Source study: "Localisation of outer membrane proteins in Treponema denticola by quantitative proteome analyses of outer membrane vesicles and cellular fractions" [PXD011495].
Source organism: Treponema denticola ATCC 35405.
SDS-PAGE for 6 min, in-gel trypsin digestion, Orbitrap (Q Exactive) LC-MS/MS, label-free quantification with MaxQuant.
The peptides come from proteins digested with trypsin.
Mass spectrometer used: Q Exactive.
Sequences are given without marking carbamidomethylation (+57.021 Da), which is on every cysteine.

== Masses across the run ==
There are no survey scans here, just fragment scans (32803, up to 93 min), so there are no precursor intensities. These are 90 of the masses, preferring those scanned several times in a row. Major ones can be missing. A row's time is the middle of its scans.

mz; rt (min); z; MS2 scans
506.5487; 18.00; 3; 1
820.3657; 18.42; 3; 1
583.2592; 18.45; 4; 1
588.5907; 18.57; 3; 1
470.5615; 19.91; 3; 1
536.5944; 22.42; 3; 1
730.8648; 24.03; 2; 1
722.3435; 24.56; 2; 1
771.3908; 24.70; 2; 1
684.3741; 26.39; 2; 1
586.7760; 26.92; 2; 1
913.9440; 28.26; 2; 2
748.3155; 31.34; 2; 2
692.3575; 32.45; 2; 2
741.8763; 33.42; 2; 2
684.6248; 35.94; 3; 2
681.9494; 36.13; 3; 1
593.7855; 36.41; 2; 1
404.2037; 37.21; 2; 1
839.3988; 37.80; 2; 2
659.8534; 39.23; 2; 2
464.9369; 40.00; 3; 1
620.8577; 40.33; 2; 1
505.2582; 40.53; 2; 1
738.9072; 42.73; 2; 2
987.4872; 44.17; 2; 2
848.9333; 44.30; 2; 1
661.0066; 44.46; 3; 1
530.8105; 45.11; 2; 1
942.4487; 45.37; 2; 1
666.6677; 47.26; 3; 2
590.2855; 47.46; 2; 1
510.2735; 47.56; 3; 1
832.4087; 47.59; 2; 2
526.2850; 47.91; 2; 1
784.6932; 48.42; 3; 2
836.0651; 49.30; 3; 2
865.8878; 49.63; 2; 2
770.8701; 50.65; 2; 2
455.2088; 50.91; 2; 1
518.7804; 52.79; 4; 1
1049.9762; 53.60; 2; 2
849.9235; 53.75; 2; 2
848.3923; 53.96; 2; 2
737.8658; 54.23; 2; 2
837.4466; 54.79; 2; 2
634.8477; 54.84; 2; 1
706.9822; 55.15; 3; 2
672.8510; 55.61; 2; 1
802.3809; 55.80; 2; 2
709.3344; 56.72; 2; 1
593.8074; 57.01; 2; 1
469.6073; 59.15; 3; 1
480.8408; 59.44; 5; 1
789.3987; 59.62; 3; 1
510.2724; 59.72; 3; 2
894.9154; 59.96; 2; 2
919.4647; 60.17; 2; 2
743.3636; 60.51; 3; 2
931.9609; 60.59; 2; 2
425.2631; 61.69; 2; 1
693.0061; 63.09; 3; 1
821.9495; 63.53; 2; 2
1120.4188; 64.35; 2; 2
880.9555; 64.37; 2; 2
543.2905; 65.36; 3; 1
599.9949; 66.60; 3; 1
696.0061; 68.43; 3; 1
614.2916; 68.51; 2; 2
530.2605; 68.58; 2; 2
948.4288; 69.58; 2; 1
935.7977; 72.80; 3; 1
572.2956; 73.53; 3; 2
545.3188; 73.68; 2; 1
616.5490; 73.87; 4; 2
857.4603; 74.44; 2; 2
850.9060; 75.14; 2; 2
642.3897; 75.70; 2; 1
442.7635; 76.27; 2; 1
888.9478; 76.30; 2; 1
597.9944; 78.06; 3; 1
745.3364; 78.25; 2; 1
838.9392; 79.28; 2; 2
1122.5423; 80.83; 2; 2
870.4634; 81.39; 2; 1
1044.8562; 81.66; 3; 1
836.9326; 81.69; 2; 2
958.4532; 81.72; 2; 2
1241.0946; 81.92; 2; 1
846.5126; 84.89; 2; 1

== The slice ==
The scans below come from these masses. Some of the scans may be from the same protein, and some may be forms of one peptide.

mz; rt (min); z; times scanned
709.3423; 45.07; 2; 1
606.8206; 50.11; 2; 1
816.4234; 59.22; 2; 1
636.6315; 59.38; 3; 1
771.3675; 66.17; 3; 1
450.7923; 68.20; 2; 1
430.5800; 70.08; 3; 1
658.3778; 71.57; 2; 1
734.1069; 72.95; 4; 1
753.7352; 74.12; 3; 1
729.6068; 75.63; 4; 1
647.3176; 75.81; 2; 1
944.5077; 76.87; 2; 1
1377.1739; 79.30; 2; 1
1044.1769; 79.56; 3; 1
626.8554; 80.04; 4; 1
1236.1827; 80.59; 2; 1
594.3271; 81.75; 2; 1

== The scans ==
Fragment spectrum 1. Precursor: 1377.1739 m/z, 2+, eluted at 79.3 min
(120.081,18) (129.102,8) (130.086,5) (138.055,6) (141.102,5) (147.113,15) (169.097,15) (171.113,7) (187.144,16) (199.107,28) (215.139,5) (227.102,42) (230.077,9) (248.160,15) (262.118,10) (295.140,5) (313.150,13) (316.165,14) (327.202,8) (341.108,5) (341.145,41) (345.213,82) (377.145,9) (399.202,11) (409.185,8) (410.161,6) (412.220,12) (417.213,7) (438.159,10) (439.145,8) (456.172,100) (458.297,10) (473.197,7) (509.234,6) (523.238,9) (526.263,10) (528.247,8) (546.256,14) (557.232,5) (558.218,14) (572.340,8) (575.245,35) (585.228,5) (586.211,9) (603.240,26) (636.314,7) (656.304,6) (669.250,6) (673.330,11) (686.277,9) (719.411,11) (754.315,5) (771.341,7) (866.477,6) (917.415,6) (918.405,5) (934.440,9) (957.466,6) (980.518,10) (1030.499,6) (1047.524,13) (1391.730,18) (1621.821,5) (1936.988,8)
Annotated peaks:
y1 +K: 147.113
y2 +T: 248.160
y3 +P: 345.213
y4 +I: 458.297
y5 +N: 572.340
y6 +F: 719.411
y7 +F: 866.477
y8 +N: 980.518
y12: 1391.730
y14 +TE: 1621.821
y17 +PAF: 1936.988
b2 +TI: 215.139
y1-H2O: 129.102
y1-NH3: 130.086
y3-H2O: 327.202
a2: 187.144
int. PTN-H2O: 295.140
int. PTN: 313.150
int. FPA: 316.165
int. PEN: 341.145
int. NDF: 377.145
int. NFF: 409.185
int. PTNV: 412.220
int. PAFT: 417.213
int. PEND: 456.172
int. PTNVN: 526.263
int. PAFTE: 546.256
int. PENDF: 603.240
int. PTNVNF: 673.330
imm(F): 120.081
Best hit: TIPENDFPAFTEPTNVNFFNIPTK (0.99)

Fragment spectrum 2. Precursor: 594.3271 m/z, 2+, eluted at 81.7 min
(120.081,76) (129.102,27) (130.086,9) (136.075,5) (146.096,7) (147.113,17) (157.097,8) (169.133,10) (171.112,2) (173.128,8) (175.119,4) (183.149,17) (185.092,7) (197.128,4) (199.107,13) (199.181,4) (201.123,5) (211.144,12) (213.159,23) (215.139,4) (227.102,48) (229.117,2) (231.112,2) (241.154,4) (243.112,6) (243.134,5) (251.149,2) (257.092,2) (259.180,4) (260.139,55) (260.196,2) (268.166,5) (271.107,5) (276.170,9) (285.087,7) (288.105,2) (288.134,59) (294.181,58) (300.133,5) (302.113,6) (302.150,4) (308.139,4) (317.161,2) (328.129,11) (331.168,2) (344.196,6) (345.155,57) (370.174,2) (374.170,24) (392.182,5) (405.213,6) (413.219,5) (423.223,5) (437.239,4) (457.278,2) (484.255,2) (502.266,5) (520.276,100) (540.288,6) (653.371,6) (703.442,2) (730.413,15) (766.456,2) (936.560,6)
Annotated peaks:
y1 +K: 147.113
y2 +F: 294.181
y3 +E: 423.223
y4 +P: 520.276
y6 +PI: 730.413
b2 +(+26.02)-NF: 288.134
b3 +G: 345.155
y1-H2O: 129.102
y1-NH3: 130.086
y2-H2O: 276.170
y3-H2O: 405.213
y4-H2O: 502.266
b2-NH3: 271.107
b3-NH3: 328.129
a2: 260.139
a3: 317.161
int. GI: 171.112
int. IP-CO: 183.149
int. PE-CO: 199.107
int. IP: 211.144
int. PE: 227.102
int. GIP: 268.166
int. PEF: 374.170
int. PIPE: 437.239
imm(F): 120.081
Best hit: (+26.02)-NFGIPIPEFK (0.85) or none of these (0.15)

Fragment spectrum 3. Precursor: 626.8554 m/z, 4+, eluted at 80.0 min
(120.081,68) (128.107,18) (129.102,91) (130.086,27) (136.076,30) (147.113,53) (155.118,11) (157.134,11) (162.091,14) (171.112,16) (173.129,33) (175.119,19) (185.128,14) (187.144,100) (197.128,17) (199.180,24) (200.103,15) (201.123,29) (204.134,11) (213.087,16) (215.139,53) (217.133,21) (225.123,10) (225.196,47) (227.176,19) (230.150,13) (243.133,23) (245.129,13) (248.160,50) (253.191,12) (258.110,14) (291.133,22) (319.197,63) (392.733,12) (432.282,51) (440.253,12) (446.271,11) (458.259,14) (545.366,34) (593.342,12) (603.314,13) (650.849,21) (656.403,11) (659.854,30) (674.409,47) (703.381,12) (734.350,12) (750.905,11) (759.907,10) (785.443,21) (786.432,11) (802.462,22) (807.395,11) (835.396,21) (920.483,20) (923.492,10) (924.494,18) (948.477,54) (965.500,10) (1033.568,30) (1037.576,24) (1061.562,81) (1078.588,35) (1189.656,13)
Annotated peaks:
y1 +K: 147.113
y2 +T: 248.160
y3 +A: 319.197
y4 +I: 432.282
y5 +I: 545.366
y6 +E: 674.409
y7 +Q: 802.462
b2 +IS: 201.123
b6: 734.350
b7 +T: 835.396
b8 +L: 948.477
b9 +L: 1061.562
b10 +K: 1189.656
b11++ +E: 659.854
b13++ +IS: 759.907
y1-H2O: 129.102
y1-NH3: 130.086
y2-H2O: 230.150
y6-H2O: 656.403
y7-NH3: 785.443
y7-H2O++: 392.733
b11-H2O++: 650.849
b13-H2O++: 750.905
a2: 173.129
a7: 807.395
a8: 920.483
a9: 1033.568
int. IA-CO: 157.134
int. IA: 185.128
int. TL-CO: 187.144
int. TL-H2O: 197.128
int. LL-CO: 199.180
int. AQ: 200.103
int. TL: 215.139
int. EI-H2O: 225.123
int. LL: 227.176
int. EI: 243.133
int. QE: 258.110
int. KEIS: 458.259
imm(F): 120.081
Best hit: ISFDRDTLLKEISIAQEIIATK (0.99)

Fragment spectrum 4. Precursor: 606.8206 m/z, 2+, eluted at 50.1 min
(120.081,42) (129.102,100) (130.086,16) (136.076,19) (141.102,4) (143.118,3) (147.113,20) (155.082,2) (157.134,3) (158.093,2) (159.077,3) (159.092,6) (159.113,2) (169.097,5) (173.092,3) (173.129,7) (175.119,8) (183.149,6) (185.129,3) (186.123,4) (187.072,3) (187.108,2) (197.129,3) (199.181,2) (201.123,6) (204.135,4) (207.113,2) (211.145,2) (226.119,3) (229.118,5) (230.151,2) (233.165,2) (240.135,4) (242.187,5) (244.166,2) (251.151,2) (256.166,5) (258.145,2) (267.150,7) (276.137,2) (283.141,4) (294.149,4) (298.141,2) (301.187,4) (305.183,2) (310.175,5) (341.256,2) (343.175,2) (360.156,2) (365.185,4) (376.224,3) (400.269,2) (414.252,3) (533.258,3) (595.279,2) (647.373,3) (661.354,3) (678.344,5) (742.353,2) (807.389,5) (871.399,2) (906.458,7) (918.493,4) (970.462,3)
Annotated peaks:
y1 +K: 147.113
y2 +M(+15.99): 294.149
y3 +A: 365.185
y5 +TE: 595.279
y5++: 298.141
y6 +F: 742.353
y7 +E: 871.399
y8 +V: 970.462
b2 +IK: 242.187
b3 +V: 341.256
b8: 918.493
y1-H2O: 129.102
y1-NH3: 130.086
y2-CH4SO: 230.151
y2-H2O: 276.137
y3-CH4SO: 301.187
y6-CH4SO: 678.344
y7-CH4SO: 807.389
y8-CH4SO: 906.458
imm(F): 120.081
Best hit: IKVEFTEAM(+15.99)K via the M+1 peak (0.99)

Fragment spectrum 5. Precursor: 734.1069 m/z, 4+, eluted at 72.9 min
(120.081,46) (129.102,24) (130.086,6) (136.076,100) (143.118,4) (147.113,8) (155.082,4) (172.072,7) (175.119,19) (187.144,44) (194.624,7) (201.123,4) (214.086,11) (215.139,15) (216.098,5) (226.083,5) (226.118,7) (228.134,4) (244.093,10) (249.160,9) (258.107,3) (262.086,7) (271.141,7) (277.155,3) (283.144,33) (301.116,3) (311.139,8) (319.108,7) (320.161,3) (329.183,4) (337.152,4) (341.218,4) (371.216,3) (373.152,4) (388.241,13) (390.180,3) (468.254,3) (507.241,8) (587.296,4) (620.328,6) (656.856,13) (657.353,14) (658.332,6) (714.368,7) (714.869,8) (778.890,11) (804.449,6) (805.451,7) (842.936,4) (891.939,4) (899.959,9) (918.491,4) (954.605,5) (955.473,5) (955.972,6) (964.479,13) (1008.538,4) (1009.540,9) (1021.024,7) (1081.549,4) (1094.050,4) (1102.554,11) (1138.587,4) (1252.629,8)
Annotated peaks:
y1 +R: 175.119
y3 +GR: 388.241
y3++: 194.624
y3+++: 130.086
y8++: 468.254
y11++ +TLY: 656.856
y12++ +D: 714.368
y13++ +E: 778.890
y14++ +K: 842.936
y15++ +N: 899.959
y16++ +E: 964.479
y17++ +I: 1021.024
y18++ +Y: 1102.554
b2 +YF: 311.139
y3-NH3: 371.216
y6-NH3: 658.332
y9-NH3: 1081.549
y16-H2O++: 955.473
y16-NH3++: 955.972
y18-NH3++: 1094.050
a2: 283.144
int. NG: 172.072
int. TL-CO: 187.144
int. TL: 215.139
int. EN-CO: 216.098
int. EN-H2O: 226.083
int. EN: 244.093
int. YI-CO: 249.160
int. M(+15.99)N: 262.086
int. NGV: 271.141
int. YI: 277.155
int. M(+15.99)NG: 319.108
int. GVY: 320.161
imm(F): 120.081
imm(Y): 136.076
y11++ iso1: 657.353
y12++ iso1: 714.869
Best hit: YFM(+15.99)NGVYIENKEDTLYFIATDGRR via the M+2 peak (0.95)

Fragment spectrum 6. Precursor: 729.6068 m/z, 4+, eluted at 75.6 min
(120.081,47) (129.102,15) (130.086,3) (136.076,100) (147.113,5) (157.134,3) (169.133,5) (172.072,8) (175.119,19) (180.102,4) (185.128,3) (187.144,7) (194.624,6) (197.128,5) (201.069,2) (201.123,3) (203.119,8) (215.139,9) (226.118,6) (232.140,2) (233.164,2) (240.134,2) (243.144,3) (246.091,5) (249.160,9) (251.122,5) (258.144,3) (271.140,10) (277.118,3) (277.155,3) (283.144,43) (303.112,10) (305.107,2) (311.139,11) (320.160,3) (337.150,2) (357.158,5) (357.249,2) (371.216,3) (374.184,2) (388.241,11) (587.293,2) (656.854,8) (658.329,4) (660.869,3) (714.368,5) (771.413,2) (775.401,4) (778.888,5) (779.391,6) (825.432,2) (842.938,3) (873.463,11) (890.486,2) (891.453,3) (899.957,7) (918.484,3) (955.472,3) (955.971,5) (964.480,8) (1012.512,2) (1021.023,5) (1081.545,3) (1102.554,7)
Annotated peaks:
y1 +R: 175.119
y3 +GR: 388.241
y3++: 194.624
y3+++: 130.086
y11++: 656.854
y12++ +D: 714.368
y13++ +E: 778.888
y14++ +K: 842.938
y15++ +N: 899.957
y16++ +E: 964.480
y17++ +I: 1021.023
y18++ +Y: 1102.554
b2 +YF: 311.139
y3-NH3: 371.216
y5-NH3: 587.293
y6-NH3: 658.329
y7-NH3: 771.413
y8-NH3: 918.484
y9-NH3: 1081.545
y15-NH3++: 891.453
y16-H2O++: 955.472
y16-NH3++: 955.971
y17-NH3++: 1012.512
a2: 283.144
int. IA-CO: 157.134
int. NG: 172.072
int. IA: 185.128
int. TL-CO: 187.144
int. TL-H2O: 197.128
int. TL: 215.139
int. KE-H2O: 240.134
int. NK: 243.144
int. MN: 246.091
int. YI-CO: 249.160
int. KE: 258.144
int. NGV: 271.140
int. YI: 277.155
int. MNG: 303.112
int. GVY: 320.160
imm(F): 120.081
imm(Y): 136.076
y13++ iso1: 779.391
Best hit: YFMNGVYIENKEDTLYFIATDGRR (0.90)

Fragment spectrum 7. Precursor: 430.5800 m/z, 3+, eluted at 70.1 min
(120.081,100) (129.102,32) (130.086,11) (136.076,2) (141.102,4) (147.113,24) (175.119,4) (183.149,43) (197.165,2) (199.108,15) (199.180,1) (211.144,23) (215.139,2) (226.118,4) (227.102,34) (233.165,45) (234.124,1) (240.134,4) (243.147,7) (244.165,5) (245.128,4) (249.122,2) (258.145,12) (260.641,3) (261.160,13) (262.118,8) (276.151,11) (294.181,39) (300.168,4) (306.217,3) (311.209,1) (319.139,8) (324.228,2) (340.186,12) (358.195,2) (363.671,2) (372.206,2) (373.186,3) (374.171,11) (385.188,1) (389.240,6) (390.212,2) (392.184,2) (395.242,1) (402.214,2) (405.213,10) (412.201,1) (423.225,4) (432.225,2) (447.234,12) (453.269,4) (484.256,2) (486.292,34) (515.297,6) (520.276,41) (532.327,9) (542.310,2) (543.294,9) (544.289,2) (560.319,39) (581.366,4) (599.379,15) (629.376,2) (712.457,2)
Against scan 2, the neutral mass is about 102.08 Da heavier. Shared peaks include scan 2's y1, y2, y3 and y4. Moved by the same mass: that scan's b2 to 390.212 (b3 here), b3 to 447.234 (b4 here).
Annotated peaks:
y1 +K: 147.113
y2 +F: 294.181
y3 +E: 423.225
y4 +P: 520.276
y4++: 260.641
b2 +KN: 243.147
b3 +F: 390.212
b4 +G: 447.234
b5 +I: 560.319
y1-H2O: 129.102
y1-NH3: 130.086
y3-H2O: 405.213
y9-H2O++: 515.297
b2-NH3: 226.118
b3-H2O: 372.206
b3-NH3: 373.186
b5-H2O: 542.310
b5-NH3: 543.294
a5: 532.327
int. IP-CO: 183.149
int. PE-CO: 199.108
int. IP: 211.144
int. PE: 227.102
int. NF-CO: 234.124
int. NF: 262.118
int. NFG: 319.139
int. IPI: 324.228
int. IPE: 340.186
int. PEF: 374.171
int. NFGI: 432.225
imm(F): 120.081
Best hit: KNFGIPIPEFK (0.99)

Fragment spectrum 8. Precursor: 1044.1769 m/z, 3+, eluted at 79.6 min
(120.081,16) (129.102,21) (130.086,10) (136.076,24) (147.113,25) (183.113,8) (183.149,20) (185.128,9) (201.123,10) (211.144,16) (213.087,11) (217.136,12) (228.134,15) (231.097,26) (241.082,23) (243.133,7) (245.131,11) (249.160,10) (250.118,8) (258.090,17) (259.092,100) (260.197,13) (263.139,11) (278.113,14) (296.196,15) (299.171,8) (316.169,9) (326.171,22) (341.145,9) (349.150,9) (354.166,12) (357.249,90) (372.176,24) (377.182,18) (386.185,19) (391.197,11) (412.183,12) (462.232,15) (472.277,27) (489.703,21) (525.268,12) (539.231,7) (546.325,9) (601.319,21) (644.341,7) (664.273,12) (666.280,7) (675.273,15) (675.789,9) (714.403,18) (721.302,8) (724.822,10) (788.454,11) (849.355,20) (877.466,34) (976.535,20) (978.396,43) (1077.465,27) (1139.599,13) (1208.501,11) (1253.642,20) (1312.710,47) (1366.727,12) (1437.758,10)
Annotated peaks:
y1 +K: 147.113
y2 +L: 260.197
y3 +P: 357.249
y4 +D: 472.277
y5 +E: 601.319
y6 +I: 714.403
y7 +Y: 877.466
y8 +V: 976.535
y9 +Y: 1139.599
y10 +N: 1253.642
y11 +L: 1366.727
y12 +A: 1437.758
b2 +EE: 259.092
b3 +I: 372.176
b12++: 724.822
y1-H2O: 129.102
y1-NH3: 130.086
b2-H2O: 241.082
b3-H2O: 354.166
b11-H2O++: 666.280
a2: 231.097
int. IP-CO: 183.149
int. LA: 185.128
int. IP: 211.144
int. DP: 213.087
int. ML-CO: 217.136
int. LN: 228.134
int. EI: 243.133
int. ML: 245.131
int. NY-CO: 250.118
int. PC: 258.090
int. YV: 263.139
int. NY: 278.113
int. ALN: 299.171
int. MLA: 316.169
int. DPL: 326.171
int. NYV: 377.182
int. PCK: 386.185
int. LNY: 391.197
int. ALNY: 462.232
int. PCKYD: 664.273
int. PCKYDG: 721.302
imm(Y): 136.076
Best hit: EEIPCKYDGQEVMLALNYVYIEDPLK via the M+1 peak (0.99)

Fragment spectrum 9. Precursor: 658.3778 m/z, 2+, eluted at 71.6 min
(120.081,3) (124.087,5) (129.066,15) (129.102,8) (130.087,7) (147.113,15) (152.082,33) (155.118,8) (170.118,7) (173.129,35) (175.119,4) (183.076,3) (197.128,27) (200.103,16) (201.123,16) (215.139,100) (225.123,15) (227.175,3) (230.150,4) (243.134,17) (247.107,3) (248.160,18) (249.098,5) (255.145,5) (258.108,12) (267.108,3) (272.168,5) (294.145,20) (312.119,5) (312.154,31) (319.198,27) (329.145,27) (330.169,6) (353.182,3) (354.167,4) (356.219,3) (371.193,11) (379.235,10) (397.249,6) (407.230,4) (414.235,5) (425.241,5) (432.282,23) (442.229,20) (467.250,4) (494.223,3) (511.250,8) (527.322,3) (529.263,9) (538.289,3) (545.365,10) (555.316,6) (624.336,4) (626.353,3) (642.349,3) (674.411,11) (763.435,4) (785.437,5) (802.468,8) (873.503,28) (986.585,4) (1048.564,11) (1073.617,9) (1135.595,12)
Compared with scan 3, the neutral mass is about 1188.65 Da lighter. The peaks in common include scan 3's y1, y2, y3, y4, y5, y6 and y7.
Annotated peaks:
y1 +K: 147.113
y2 +T: 248.160
y3 +A: 319.198
y4 +I: 432.282
y5 +I: 545.365
y6 +E: 674.411
y7 +Q: 802.468
y8 +A: 873.503
y9 +I: 986.585
y10 +S: 1073.617
b2 +EI: 243.134
b3 +S: 330.169
b6 +IAQ: 642.349
y1-H2O: 129.102
y1-NH3: 130.087
y2-H2O: 230.150
y7-NH3: 785.437
b2-H2O: 225.123
b3-H2O: 312.154
b4-H2O: 425.241
b6-H2O: 624.336
a2: 215.139
int. IS-CO: 173.129
int. AQ: 200.103
int. IS: 201.123
int. II: 227.175
int. QE: 258.108
int. AQE: 329.145
int. QEI-H2O: 353.182
int. EII: 356.219
int. QEI: 371.193
int. IAQE: 442.229
Best hit: EISIAQEIIATK (0.99)

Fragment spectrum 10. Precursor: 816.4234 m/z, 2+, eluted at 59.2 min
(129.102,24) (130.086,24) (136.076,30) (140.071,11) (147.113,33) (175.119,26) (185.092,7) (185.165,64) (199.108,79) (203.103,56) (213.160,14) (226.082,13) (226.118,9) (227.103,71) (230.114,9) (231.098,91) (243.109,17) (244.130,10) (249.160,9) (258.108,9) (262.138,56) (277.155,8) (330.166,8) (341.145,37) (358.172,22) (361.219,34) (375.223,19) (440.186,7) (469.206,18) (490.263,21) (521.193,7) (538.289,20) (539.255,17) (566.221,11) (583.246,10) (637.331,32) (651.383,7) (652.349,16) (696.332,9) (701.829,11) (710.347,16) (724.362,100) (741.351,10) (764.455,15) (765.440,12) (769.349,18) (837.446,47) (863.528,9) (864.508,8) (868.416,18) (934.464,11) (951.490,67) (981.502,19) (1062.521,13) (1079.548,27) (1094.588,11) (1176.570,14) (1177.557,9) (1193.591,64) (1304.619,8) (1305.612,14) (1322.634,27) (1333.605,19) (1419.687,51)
Annotated peaks:
y1 +R: 175.119
y3 +VS: 361.219
y4 +E: 490.263
y5 +F: 637.331
y6 +S: 724.362
y7 +L: 837.446
y8 +N: 951.490
y9 +Q: 1079.548
y10 +N: 1193.591
y11 +E: 1322.634
y12 +P: 1419.687
y12++: 710.347
b2 +VI: 213.160
y8-NH3: 934.464
y9-NH3: 1062.521
y10-NH3: 1176.570
y11-H2O: 1304.619
y11-NH3: 1305.612
y12-NH3++: 701.829
a2: 185.165
int. PE-CO: 199.108
int. PE: 227.103
int. NQ: 243.109
int. PEN: 341.145
int. PENQ: 469.206
int. PENQN: 583.246
int. PENQNL: 696.332
Best hit: VIPENQNLSFEVSR (0.99)

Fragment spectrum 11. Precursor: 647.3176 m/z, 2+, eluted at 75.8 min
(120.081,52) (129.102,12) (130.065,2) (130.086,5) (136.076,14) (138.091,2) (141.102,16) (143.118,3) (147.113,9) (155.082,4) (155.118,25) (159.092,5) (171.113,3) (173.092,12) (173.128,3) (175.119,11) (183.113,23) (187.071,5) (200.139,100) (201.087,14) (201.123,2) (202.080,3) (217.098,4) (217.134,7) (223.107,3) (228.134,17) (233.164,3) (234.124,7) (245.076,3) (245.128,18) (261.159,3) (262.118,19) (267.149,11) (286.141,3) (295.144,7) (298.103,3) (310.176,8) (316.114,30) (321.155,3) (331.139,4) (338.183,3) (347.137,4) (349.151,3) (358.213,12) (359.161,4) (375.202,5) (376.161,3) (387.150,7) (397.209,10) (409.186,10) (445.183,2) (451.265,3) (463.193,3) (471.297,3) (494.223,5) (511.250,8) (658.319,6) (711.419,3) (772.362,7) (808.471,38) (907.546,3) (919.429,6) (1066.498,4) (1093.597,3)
Annotated peaks:
y1 +K: 147.113
y2 +Y: 310.176
y3 +S: 397.209
y4 +N: 511.250
y5 +F: 658.319
y6 +N: 772.362
y7 +F: 919.429
y8 +F: 1066.498
b2 +NI: 228.134
b3 +F: 375.202
y1-H2O: 129.102
y1-NH3: 130.086
y4-NH3: 494.223
a2: 200.139
int. NS: 202.080
int. IF-CO: 233.164
int. FN-CO: 234.124
int. IF: 261.159
int. FN: 262.118
int. FF-CO: 267.149
int. FF: 295.144
int. FNS-H2O: 331.139
int. FNS: 349.151
int. NFN: 376.161
int. FFN: 409.186
int. NFNS: 463.193
imm(F): 120.081
imm(Y): 136.076
Best hit: NIFFNFNSYK (0.99)

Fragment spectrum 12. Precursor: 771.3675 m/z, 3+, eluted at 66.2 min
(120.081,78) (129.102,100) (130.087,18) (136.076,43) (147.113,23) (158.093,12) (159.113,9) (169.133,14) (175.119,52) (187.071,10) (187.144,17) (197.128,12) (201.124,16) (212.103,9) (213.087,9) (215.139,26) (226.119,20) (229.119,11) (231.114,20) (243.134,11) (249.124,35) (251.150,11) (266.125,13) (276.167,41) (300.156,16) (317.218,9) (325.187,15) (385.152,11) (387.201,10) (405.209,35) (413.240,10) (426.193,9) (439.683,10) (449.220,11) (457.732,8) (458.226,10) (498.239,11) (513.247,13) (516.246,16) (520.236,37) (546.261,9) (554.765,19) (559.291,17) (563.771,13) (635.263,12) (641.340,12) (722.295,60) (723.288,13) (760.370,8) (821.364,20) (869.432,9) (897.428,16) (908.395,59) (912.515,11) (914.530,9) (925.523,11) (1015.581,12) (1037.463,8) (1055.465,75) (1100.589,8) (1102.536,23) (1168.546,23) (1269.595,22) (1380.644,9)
Annotated peaks:
y1 +R: 175.119
y2 +T: 276.167
y4 +DE: 520.236
y5 +D: 635.263
y6 +S: 722.295
y7 +V: 821.364
y8 +S: 908.395
y9 +F: 1055.465
y10 +I: 1168.546
y11 +T: 1269.595
b3 +EFK: 405.209
b7++: 458.226
y1-NH3: 158.093
b3-H2O: 387.201
b4-H2O: 516.246
b6-H2O: 760.370
b7-H2O: 897.428
b7-H2O++: 449.220
b8-H2O++: 513.247
b9-H2O++: 563.771
a2: 249.124
int. TI-CO: 187.144
int. TI-H2O: 197.128
int. TI: 215.139
int. IH: 251.150
int. HQ: 266.125
imm(F): 120.081
Best hit: EFKEMIHQTIFSVSDDETR (0.99)

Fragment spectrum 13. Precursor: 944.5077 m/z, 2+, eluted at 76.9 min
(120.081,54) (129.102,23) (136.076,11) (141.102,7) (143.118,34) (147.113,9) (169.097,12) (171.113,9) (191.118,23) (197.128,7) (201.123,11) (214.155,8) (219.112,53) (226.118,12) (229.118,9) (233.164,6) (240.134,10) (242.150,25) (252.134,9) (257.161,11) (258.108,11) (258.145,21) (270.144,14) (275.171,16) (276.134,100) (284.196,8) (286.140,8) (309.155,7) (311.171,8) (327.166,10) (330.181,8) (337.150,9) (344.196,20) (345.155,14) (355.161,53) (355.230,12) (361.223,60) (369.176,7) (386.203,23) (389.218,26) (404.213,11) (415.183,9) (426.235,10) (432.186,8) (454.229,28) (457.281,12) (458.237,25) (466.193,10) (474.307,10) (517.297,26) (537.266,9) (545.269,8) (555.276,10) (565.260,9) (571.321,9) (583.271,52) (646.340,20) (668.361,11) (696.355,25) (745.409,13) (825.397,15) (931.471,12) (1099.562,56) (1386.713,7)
Annotated peaks:
y1 +K: 147.113
y2 +Q: 275.171
y3 +E: 404.213
y4 +I: 517.297
y5 +E: 646.340
y6 +V: 745.409
y8 +GE: 931.471
y10 +PA: 1099.562
y13 +SSL: 1386.713
b2 +FA: 219.112
b3 +G: 276.134
b4 +I: 389.218
y1-H2O: 129.102
y2-H2O: 257.161
y2-NH3: 258.145
y3-H2O: 386.203
b6-H2O: 571.321
a2: 191.118
a4: 361.223
int. PA-CO: 141.102
int. GI-CO: 143.118
int. PA: 169.097
int. GI: 171.113
int. LS: 201.123
int. PAG: 226.118
int. EV: 229.118
int. AGI: 242.150
int. EQ: 258.108
int. GIL: 284.196
int. GEV: 286.140
int. PAGE: 355.161
int. GEVE: 415.183
int. PAGEV: 454.229
int. PAGEVE: 583.271
imm(F): 120.081
Best hit: FAGILSSLPAGEVEIEQK (0.99)

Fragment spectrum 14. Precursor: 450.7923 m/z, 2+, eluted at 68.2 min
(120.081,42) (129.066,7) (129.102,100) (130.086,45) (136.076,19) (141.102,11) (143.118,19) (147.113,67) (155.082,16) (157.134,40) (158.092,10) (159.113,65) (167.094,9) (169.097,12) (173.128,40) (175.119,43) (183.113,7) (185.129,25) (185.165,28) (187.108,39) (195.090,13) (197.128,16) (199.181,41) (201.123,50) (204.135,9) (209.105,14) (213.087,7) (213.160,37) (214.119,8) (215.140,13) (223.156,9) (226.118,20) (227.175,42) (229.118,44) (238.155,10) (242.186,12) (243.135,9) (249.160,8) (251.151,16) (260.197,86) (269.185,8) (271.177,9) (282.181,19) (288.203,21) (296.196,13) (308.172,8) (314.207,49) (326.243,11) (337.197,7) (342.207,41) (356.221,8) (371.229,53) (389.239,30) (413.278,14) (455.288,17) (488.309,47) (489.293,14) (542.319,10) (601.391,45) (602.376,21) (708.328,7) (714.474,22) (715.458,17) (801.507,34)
Annotated peaks:
y1 +K: 147.113
y2 +L: 260.197
y3 +E: 389.239
y4 +V: 488.309
y5 +L: 601.391
y6 +L: 714.474
y7 +S: 801.507
b2 +VS: 187.108
b4 +LL: 413.278
y1-H2O: 129.102
y1-NH3: 130.086
y2-H2O: 242.186
y3-H2O: 371.229
b2-H2O: 169.097
b3-H2O: 282.181
a2: 159.113
int. SLL-H2O: 296.196
int. SLL: 314.207
int. LLV: 326.243
int. LLVE: 455.288
Best hit: VSLLVELK (0.99)

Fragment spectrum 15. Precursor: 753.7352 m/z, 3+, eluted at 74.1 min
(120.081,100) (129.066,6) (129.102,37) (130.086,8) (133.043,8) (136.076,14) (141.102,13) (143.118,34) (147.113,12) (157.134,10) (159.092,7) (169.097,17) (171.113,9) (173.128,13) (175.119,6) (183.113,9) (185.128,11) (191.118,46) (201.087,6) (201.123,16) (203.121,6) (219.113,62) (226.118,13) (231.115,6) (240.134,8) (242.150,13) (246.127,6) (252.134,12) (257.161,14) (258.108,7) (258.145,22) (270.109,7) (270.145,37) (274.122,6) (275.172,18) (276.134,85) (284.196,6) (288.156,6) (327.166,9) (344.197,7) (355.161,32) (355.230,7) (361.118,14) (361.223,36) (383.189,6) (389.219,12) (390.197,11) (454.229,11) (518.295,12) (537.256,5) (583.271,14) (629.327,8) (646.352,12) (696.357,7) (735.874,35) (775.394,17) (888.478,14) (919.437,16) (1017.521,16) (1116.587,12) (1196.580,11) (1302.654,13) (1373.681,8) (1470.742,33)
Against scan 13, the neutral mass is about 371.18 Da heavier. Shared peaks include scan 13's b2, b3, b4, y1 and y2. Shifted by that mass: scan 13's y3 to 775.394 (y6 here), y4 to 888.478 (y7 here), y5 to 1017.521 (y8 here), y6 to 1116.587 (y9 here), y8 to 1302.654 (y11 here).
Annotated peaks:
y1 +K: 147.113
y2 +Q: 275.172
y3 +D: 390.197
y4 +K: 518.295
y5 +Q: 646.352
y6 +E: 775.394
y7 +I: 888.478
y8 +E: 1017.521
y9 +V: 1116.587
y11 +GE: 1302.654
y12 +A: 1373.681
y13 +P: 1470.742
y13++: 735.874
b2 +FA: 219.113
b3 +G: 276.134
b4 +I: 389.219
y1-H2O: 129.102
y1-NH3: 130.086
y2-H2O: 257.161
y2-NH3: 258.145
y5-NH3: 629.327
a2: 191.118
a4: 361.223
int. AG: 129.066
int. PA-CO: 141.102
int. GI-CO: 143.118
int. PA: 169.097
int. GI: 171.113
int. LS-CO: 173.128
int. LS-H2O: 183.113
int. LS: 201.123
int. PAG: 226.118
int. AGI: 242.150
int. EQ: 258.108
int. LSS-H2O: 270.145
int. GIL: 284.196
int. LSS: 288.156
int. PAGE: 355.161
int. PAGEV: 454.229
int. PAGEVE: 583.271
imm(F): 120.081
Best hit: FAGILSSLPAGEVEIEQKDQK (0.99)

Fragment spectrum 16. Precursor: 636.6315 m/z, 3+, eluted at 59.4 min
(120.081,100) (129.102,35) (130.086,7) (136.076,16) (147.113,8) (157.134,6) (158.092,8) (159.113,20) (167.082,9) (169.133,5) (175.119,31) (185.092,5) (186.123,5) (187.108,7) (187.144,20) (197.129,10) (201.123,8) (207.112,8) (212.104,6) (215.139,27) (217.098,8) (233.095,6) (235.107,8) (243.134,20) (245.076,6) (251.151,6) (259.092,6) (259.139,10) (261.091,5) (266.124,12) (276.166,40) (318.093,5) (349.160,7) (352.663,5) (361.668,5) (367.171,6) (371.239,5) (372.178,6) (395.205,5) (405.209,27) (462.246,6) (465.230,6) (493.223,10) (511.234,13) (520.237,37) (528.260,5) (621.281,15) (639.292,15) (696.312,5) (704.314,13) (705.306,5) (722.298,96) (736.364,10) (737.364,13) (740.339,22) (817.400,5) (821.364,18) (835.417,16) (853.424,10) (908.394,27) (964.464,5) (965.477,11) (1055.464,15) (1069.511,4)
Against scan 12, this peptide measures about 404.21 Da lighter. Recurring here: that scan's y1, y2, y4, y6, y7, y8 and y9.
Annotated peaks:
y1 +R: 175.119
y2 +T: 276.166
y3 +E: 405.209
y4 +D: 520.237
y6 +SD: 722.298
y7 +V: 821.364
y8 +S: 908.394
y9 +F: 1055.464
b2 +EM: 261.091
b4 +IH: 511.234
b5 +Q: 639.292
b6 +T: 740.339
b7 +I: 853.424
y1-NH3: 158.092
y2-NH3: 259.139
b4-H2O: 493.223
b5-H2O: 621.281
b6-H2O++: 361.668
b7-H2O: 835.417
b9-H2O: 1069.511
a2: 233.095
int. SV-CO: 159.113
int. SV: 187.108
int. TI-CO: 187.144
int. TI-H2O: 197.129
int. FS-CO: 207.112
int. TI: 215.139
int. FS-H2O: 217.098
int. FS: 235.107
int. DE: 245.076
int. IH: 251.151
int. HQ: 266.124
int. SDD: 318.093
int. HQT-H2O: 349.160
int. HQT: 367.171
imm(F): 120.081
Best hit: EMIHQTIFSVSDDETR (0.99)

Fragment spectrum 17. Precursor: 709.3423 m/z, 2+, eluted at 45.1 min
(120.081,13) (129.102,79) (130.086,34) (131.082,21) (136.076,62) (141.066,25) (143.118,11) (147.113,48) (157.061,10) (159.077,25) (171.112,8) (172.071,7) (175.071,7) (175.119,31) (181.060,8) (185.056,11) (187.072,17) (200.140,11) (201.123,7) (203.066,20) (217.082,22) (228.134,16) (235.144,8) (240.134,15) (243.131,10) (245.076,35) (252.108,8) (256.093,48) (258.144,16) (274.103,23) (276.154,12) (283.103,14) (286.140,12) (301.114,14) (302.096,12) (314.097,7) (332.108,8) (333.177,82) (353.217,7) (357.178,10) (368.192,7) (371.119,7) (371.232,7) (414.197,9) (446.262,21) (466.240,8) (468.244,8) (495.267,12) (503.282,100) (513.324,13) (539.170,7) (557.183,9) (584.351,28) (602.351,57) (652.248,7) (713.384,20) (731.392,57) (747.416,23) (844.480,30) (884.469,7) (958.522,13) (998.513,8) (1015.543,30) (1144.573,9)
Annotated peaks:
y1 +K: 147.113
y2 +E: 276.154
y3 +G: 333.177
y4 +I: 446.262
y5 +G: 503.282
y6 +V: 602.351
y7 +E: 731.392
y8 +I: 844.480
y9 +N: 958.522
y10 +G: 1015.543
y11 +E: 1144.573
b2 +AS: 159.077
b3 +D: 274.103
y1-H2O: 129.102
y1-NH3: 130.086
y2-H2O: 258.144
y7-H2O: 713.384
y10-NH3: 998.513
b2-H2O: 141.066
b3-H2O: 256.093
b6-NH3: 557.183
a2: 131.082
int. GI-CO: 143.118
int. GI: 171.112
int. GN: 172.071
int. SD-CO: 175.071
int. SD-H2O: 185.056
int. EG: 187.072
int. NI-CO: 200.140
int. SD: 203.066
int. DE-CO: 217.082
int. NI: 228.134
int. DE: 245.076
int. EGN-H2O: 283.103
int. EVG: 286.140
int. EGN: 301.114
int. DEG: 302.096
int. SDE-H2O: 314.097
int. SDE: 332.108
int. NIE: 357.178
int. EGNI: 414.197
Best hit: ASDEGNIEVGIGEK (0.99)

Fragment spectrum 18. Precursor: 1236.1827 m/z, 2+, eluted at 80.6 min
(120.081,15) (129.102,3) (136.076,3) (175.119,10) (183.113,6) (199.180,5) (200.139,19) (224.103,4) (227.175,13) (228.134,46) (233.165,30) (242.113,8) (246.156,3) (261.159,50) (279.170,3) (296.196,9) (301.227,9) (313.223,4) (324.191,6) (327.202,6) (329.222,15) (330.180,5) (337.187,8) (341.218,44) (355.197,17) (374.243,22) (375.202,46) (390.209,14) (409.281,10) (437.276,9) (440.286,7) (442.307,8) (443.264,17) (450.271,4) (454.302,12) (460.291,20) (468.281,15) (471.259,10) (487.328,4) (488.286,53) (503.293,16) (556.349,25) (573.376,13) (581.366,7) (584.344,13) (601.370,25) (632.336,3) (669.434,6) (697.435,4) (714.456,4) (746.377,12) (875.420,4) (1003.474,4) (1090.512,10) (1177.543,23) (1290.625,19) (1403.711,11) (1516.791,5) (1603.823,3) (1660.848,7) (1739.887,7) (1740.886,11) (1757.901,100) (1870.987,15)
Annotated peaks:
y1 +R: 175.119
y2 +A: 246.156
y4 +GS: 390.209
y5 +I: 503.293
y6 +E: 632.336
y7 +N: 746.377
y8 +E: 875.420
y9 +Q: 1003.474
y10 +S: 1090.512
y11 +S: 1177.543
y12 +I: 1290.625
y13 +I: 1403.711
y14 +L: 1516.791
y15 +S: 1603.823
y16 +G: 1660.848
y17 +P: 1757.901
y18 +L: 1870.987
b2 +IF: 261.159
b3 +L: 374.243
b4 +N: 488.286
b5 +I: 601.370
b6 +L: 714.456
y17-H2O: 1739.887
y17-NH3: 1740.886
b4-NH3: 471.259
b5-NH3: 584.344
a2: 233.165
a4: 460.291
a5: 573.376
int. IL-CO: 199.180
int. LN-CO: 200.139
int. PGS-H2O: 224.103
int. IL: 227.175
int. LN: 228.134
int. PGS: 242.113
int. LNI: 341.218
int. LPGS: 355.197
int. FLN: 375.202
int. LNIL: 454.302
int. PGSLI: 468.281
int. PGSLII: 581.366
imm(F): 120.081
Best hit: IFLNILPGSLIISSQENEIGSAR (0.99)

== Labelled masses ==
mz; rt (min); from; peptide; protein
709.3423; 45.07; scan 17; ASDEGNIEVGIGEK; dnaN
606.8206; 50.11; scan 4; IKVEFTEAM(+15.99)K via the M+1 peak; dnaN
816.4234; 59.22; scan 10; VIPENQNLSFEVSR; dnaN
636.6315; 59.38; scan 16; EMIHQTIFSVSDDETR; dnaN
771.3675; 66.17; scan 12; EFKEMIHQTIFSVSDDETR; dnaN
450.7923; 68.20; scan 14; VSLLVELK; dnaN
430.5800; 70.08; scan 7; KNFGIPIPEFK; dnaN
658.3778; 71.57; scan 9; EISIAQEIIATK; dnaN
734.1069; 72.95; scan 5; YFM(+15.99)NGVYIENKEDTLYFIATDGRR via the M+2 peak; dnaN
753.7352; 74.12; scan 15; FAGILSSLPAGEVEIEQKDQK; dnaN
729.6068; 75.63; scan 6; YFMNGVYIENKEDTLYFIATDGRR; dnaN
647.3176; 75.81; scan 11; NIFFNFNSYK; dnaN
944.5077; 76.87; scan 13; FAGILSSLPAGEVEIEQK; dnaN
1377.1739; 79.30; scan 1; TIPENDFPAFTEPTNVNFFNIPTK; dnaN
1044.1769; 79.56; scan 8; EEIPCKYDGQEVMLALNYVYIEDPLK via the M+1 peak; dnaN
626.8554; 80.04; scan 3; ISFDRDTLLKEISIAQEIIATK; dnaN
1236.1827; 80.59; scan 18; IFLNILPGSLIISSQENEIGSAR; dnaN
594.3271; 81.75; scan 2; (+26.02)-NFGIPIPEFK; dnaN

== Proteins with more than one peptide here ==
- Scans 1, 2, 3, 4, 5, 6, 7, 8, 9, 10, 11, 12, 13, 14, 15, 16, 17 and 18: 17 peptides of Beta sliding clamp (dnaN, Q73R60). These scans cover residues 3-24, 74-94, 110-176, 182-192, 208-231, 247-260, 270-277, 281-329 and 336-345 of its 367 residues.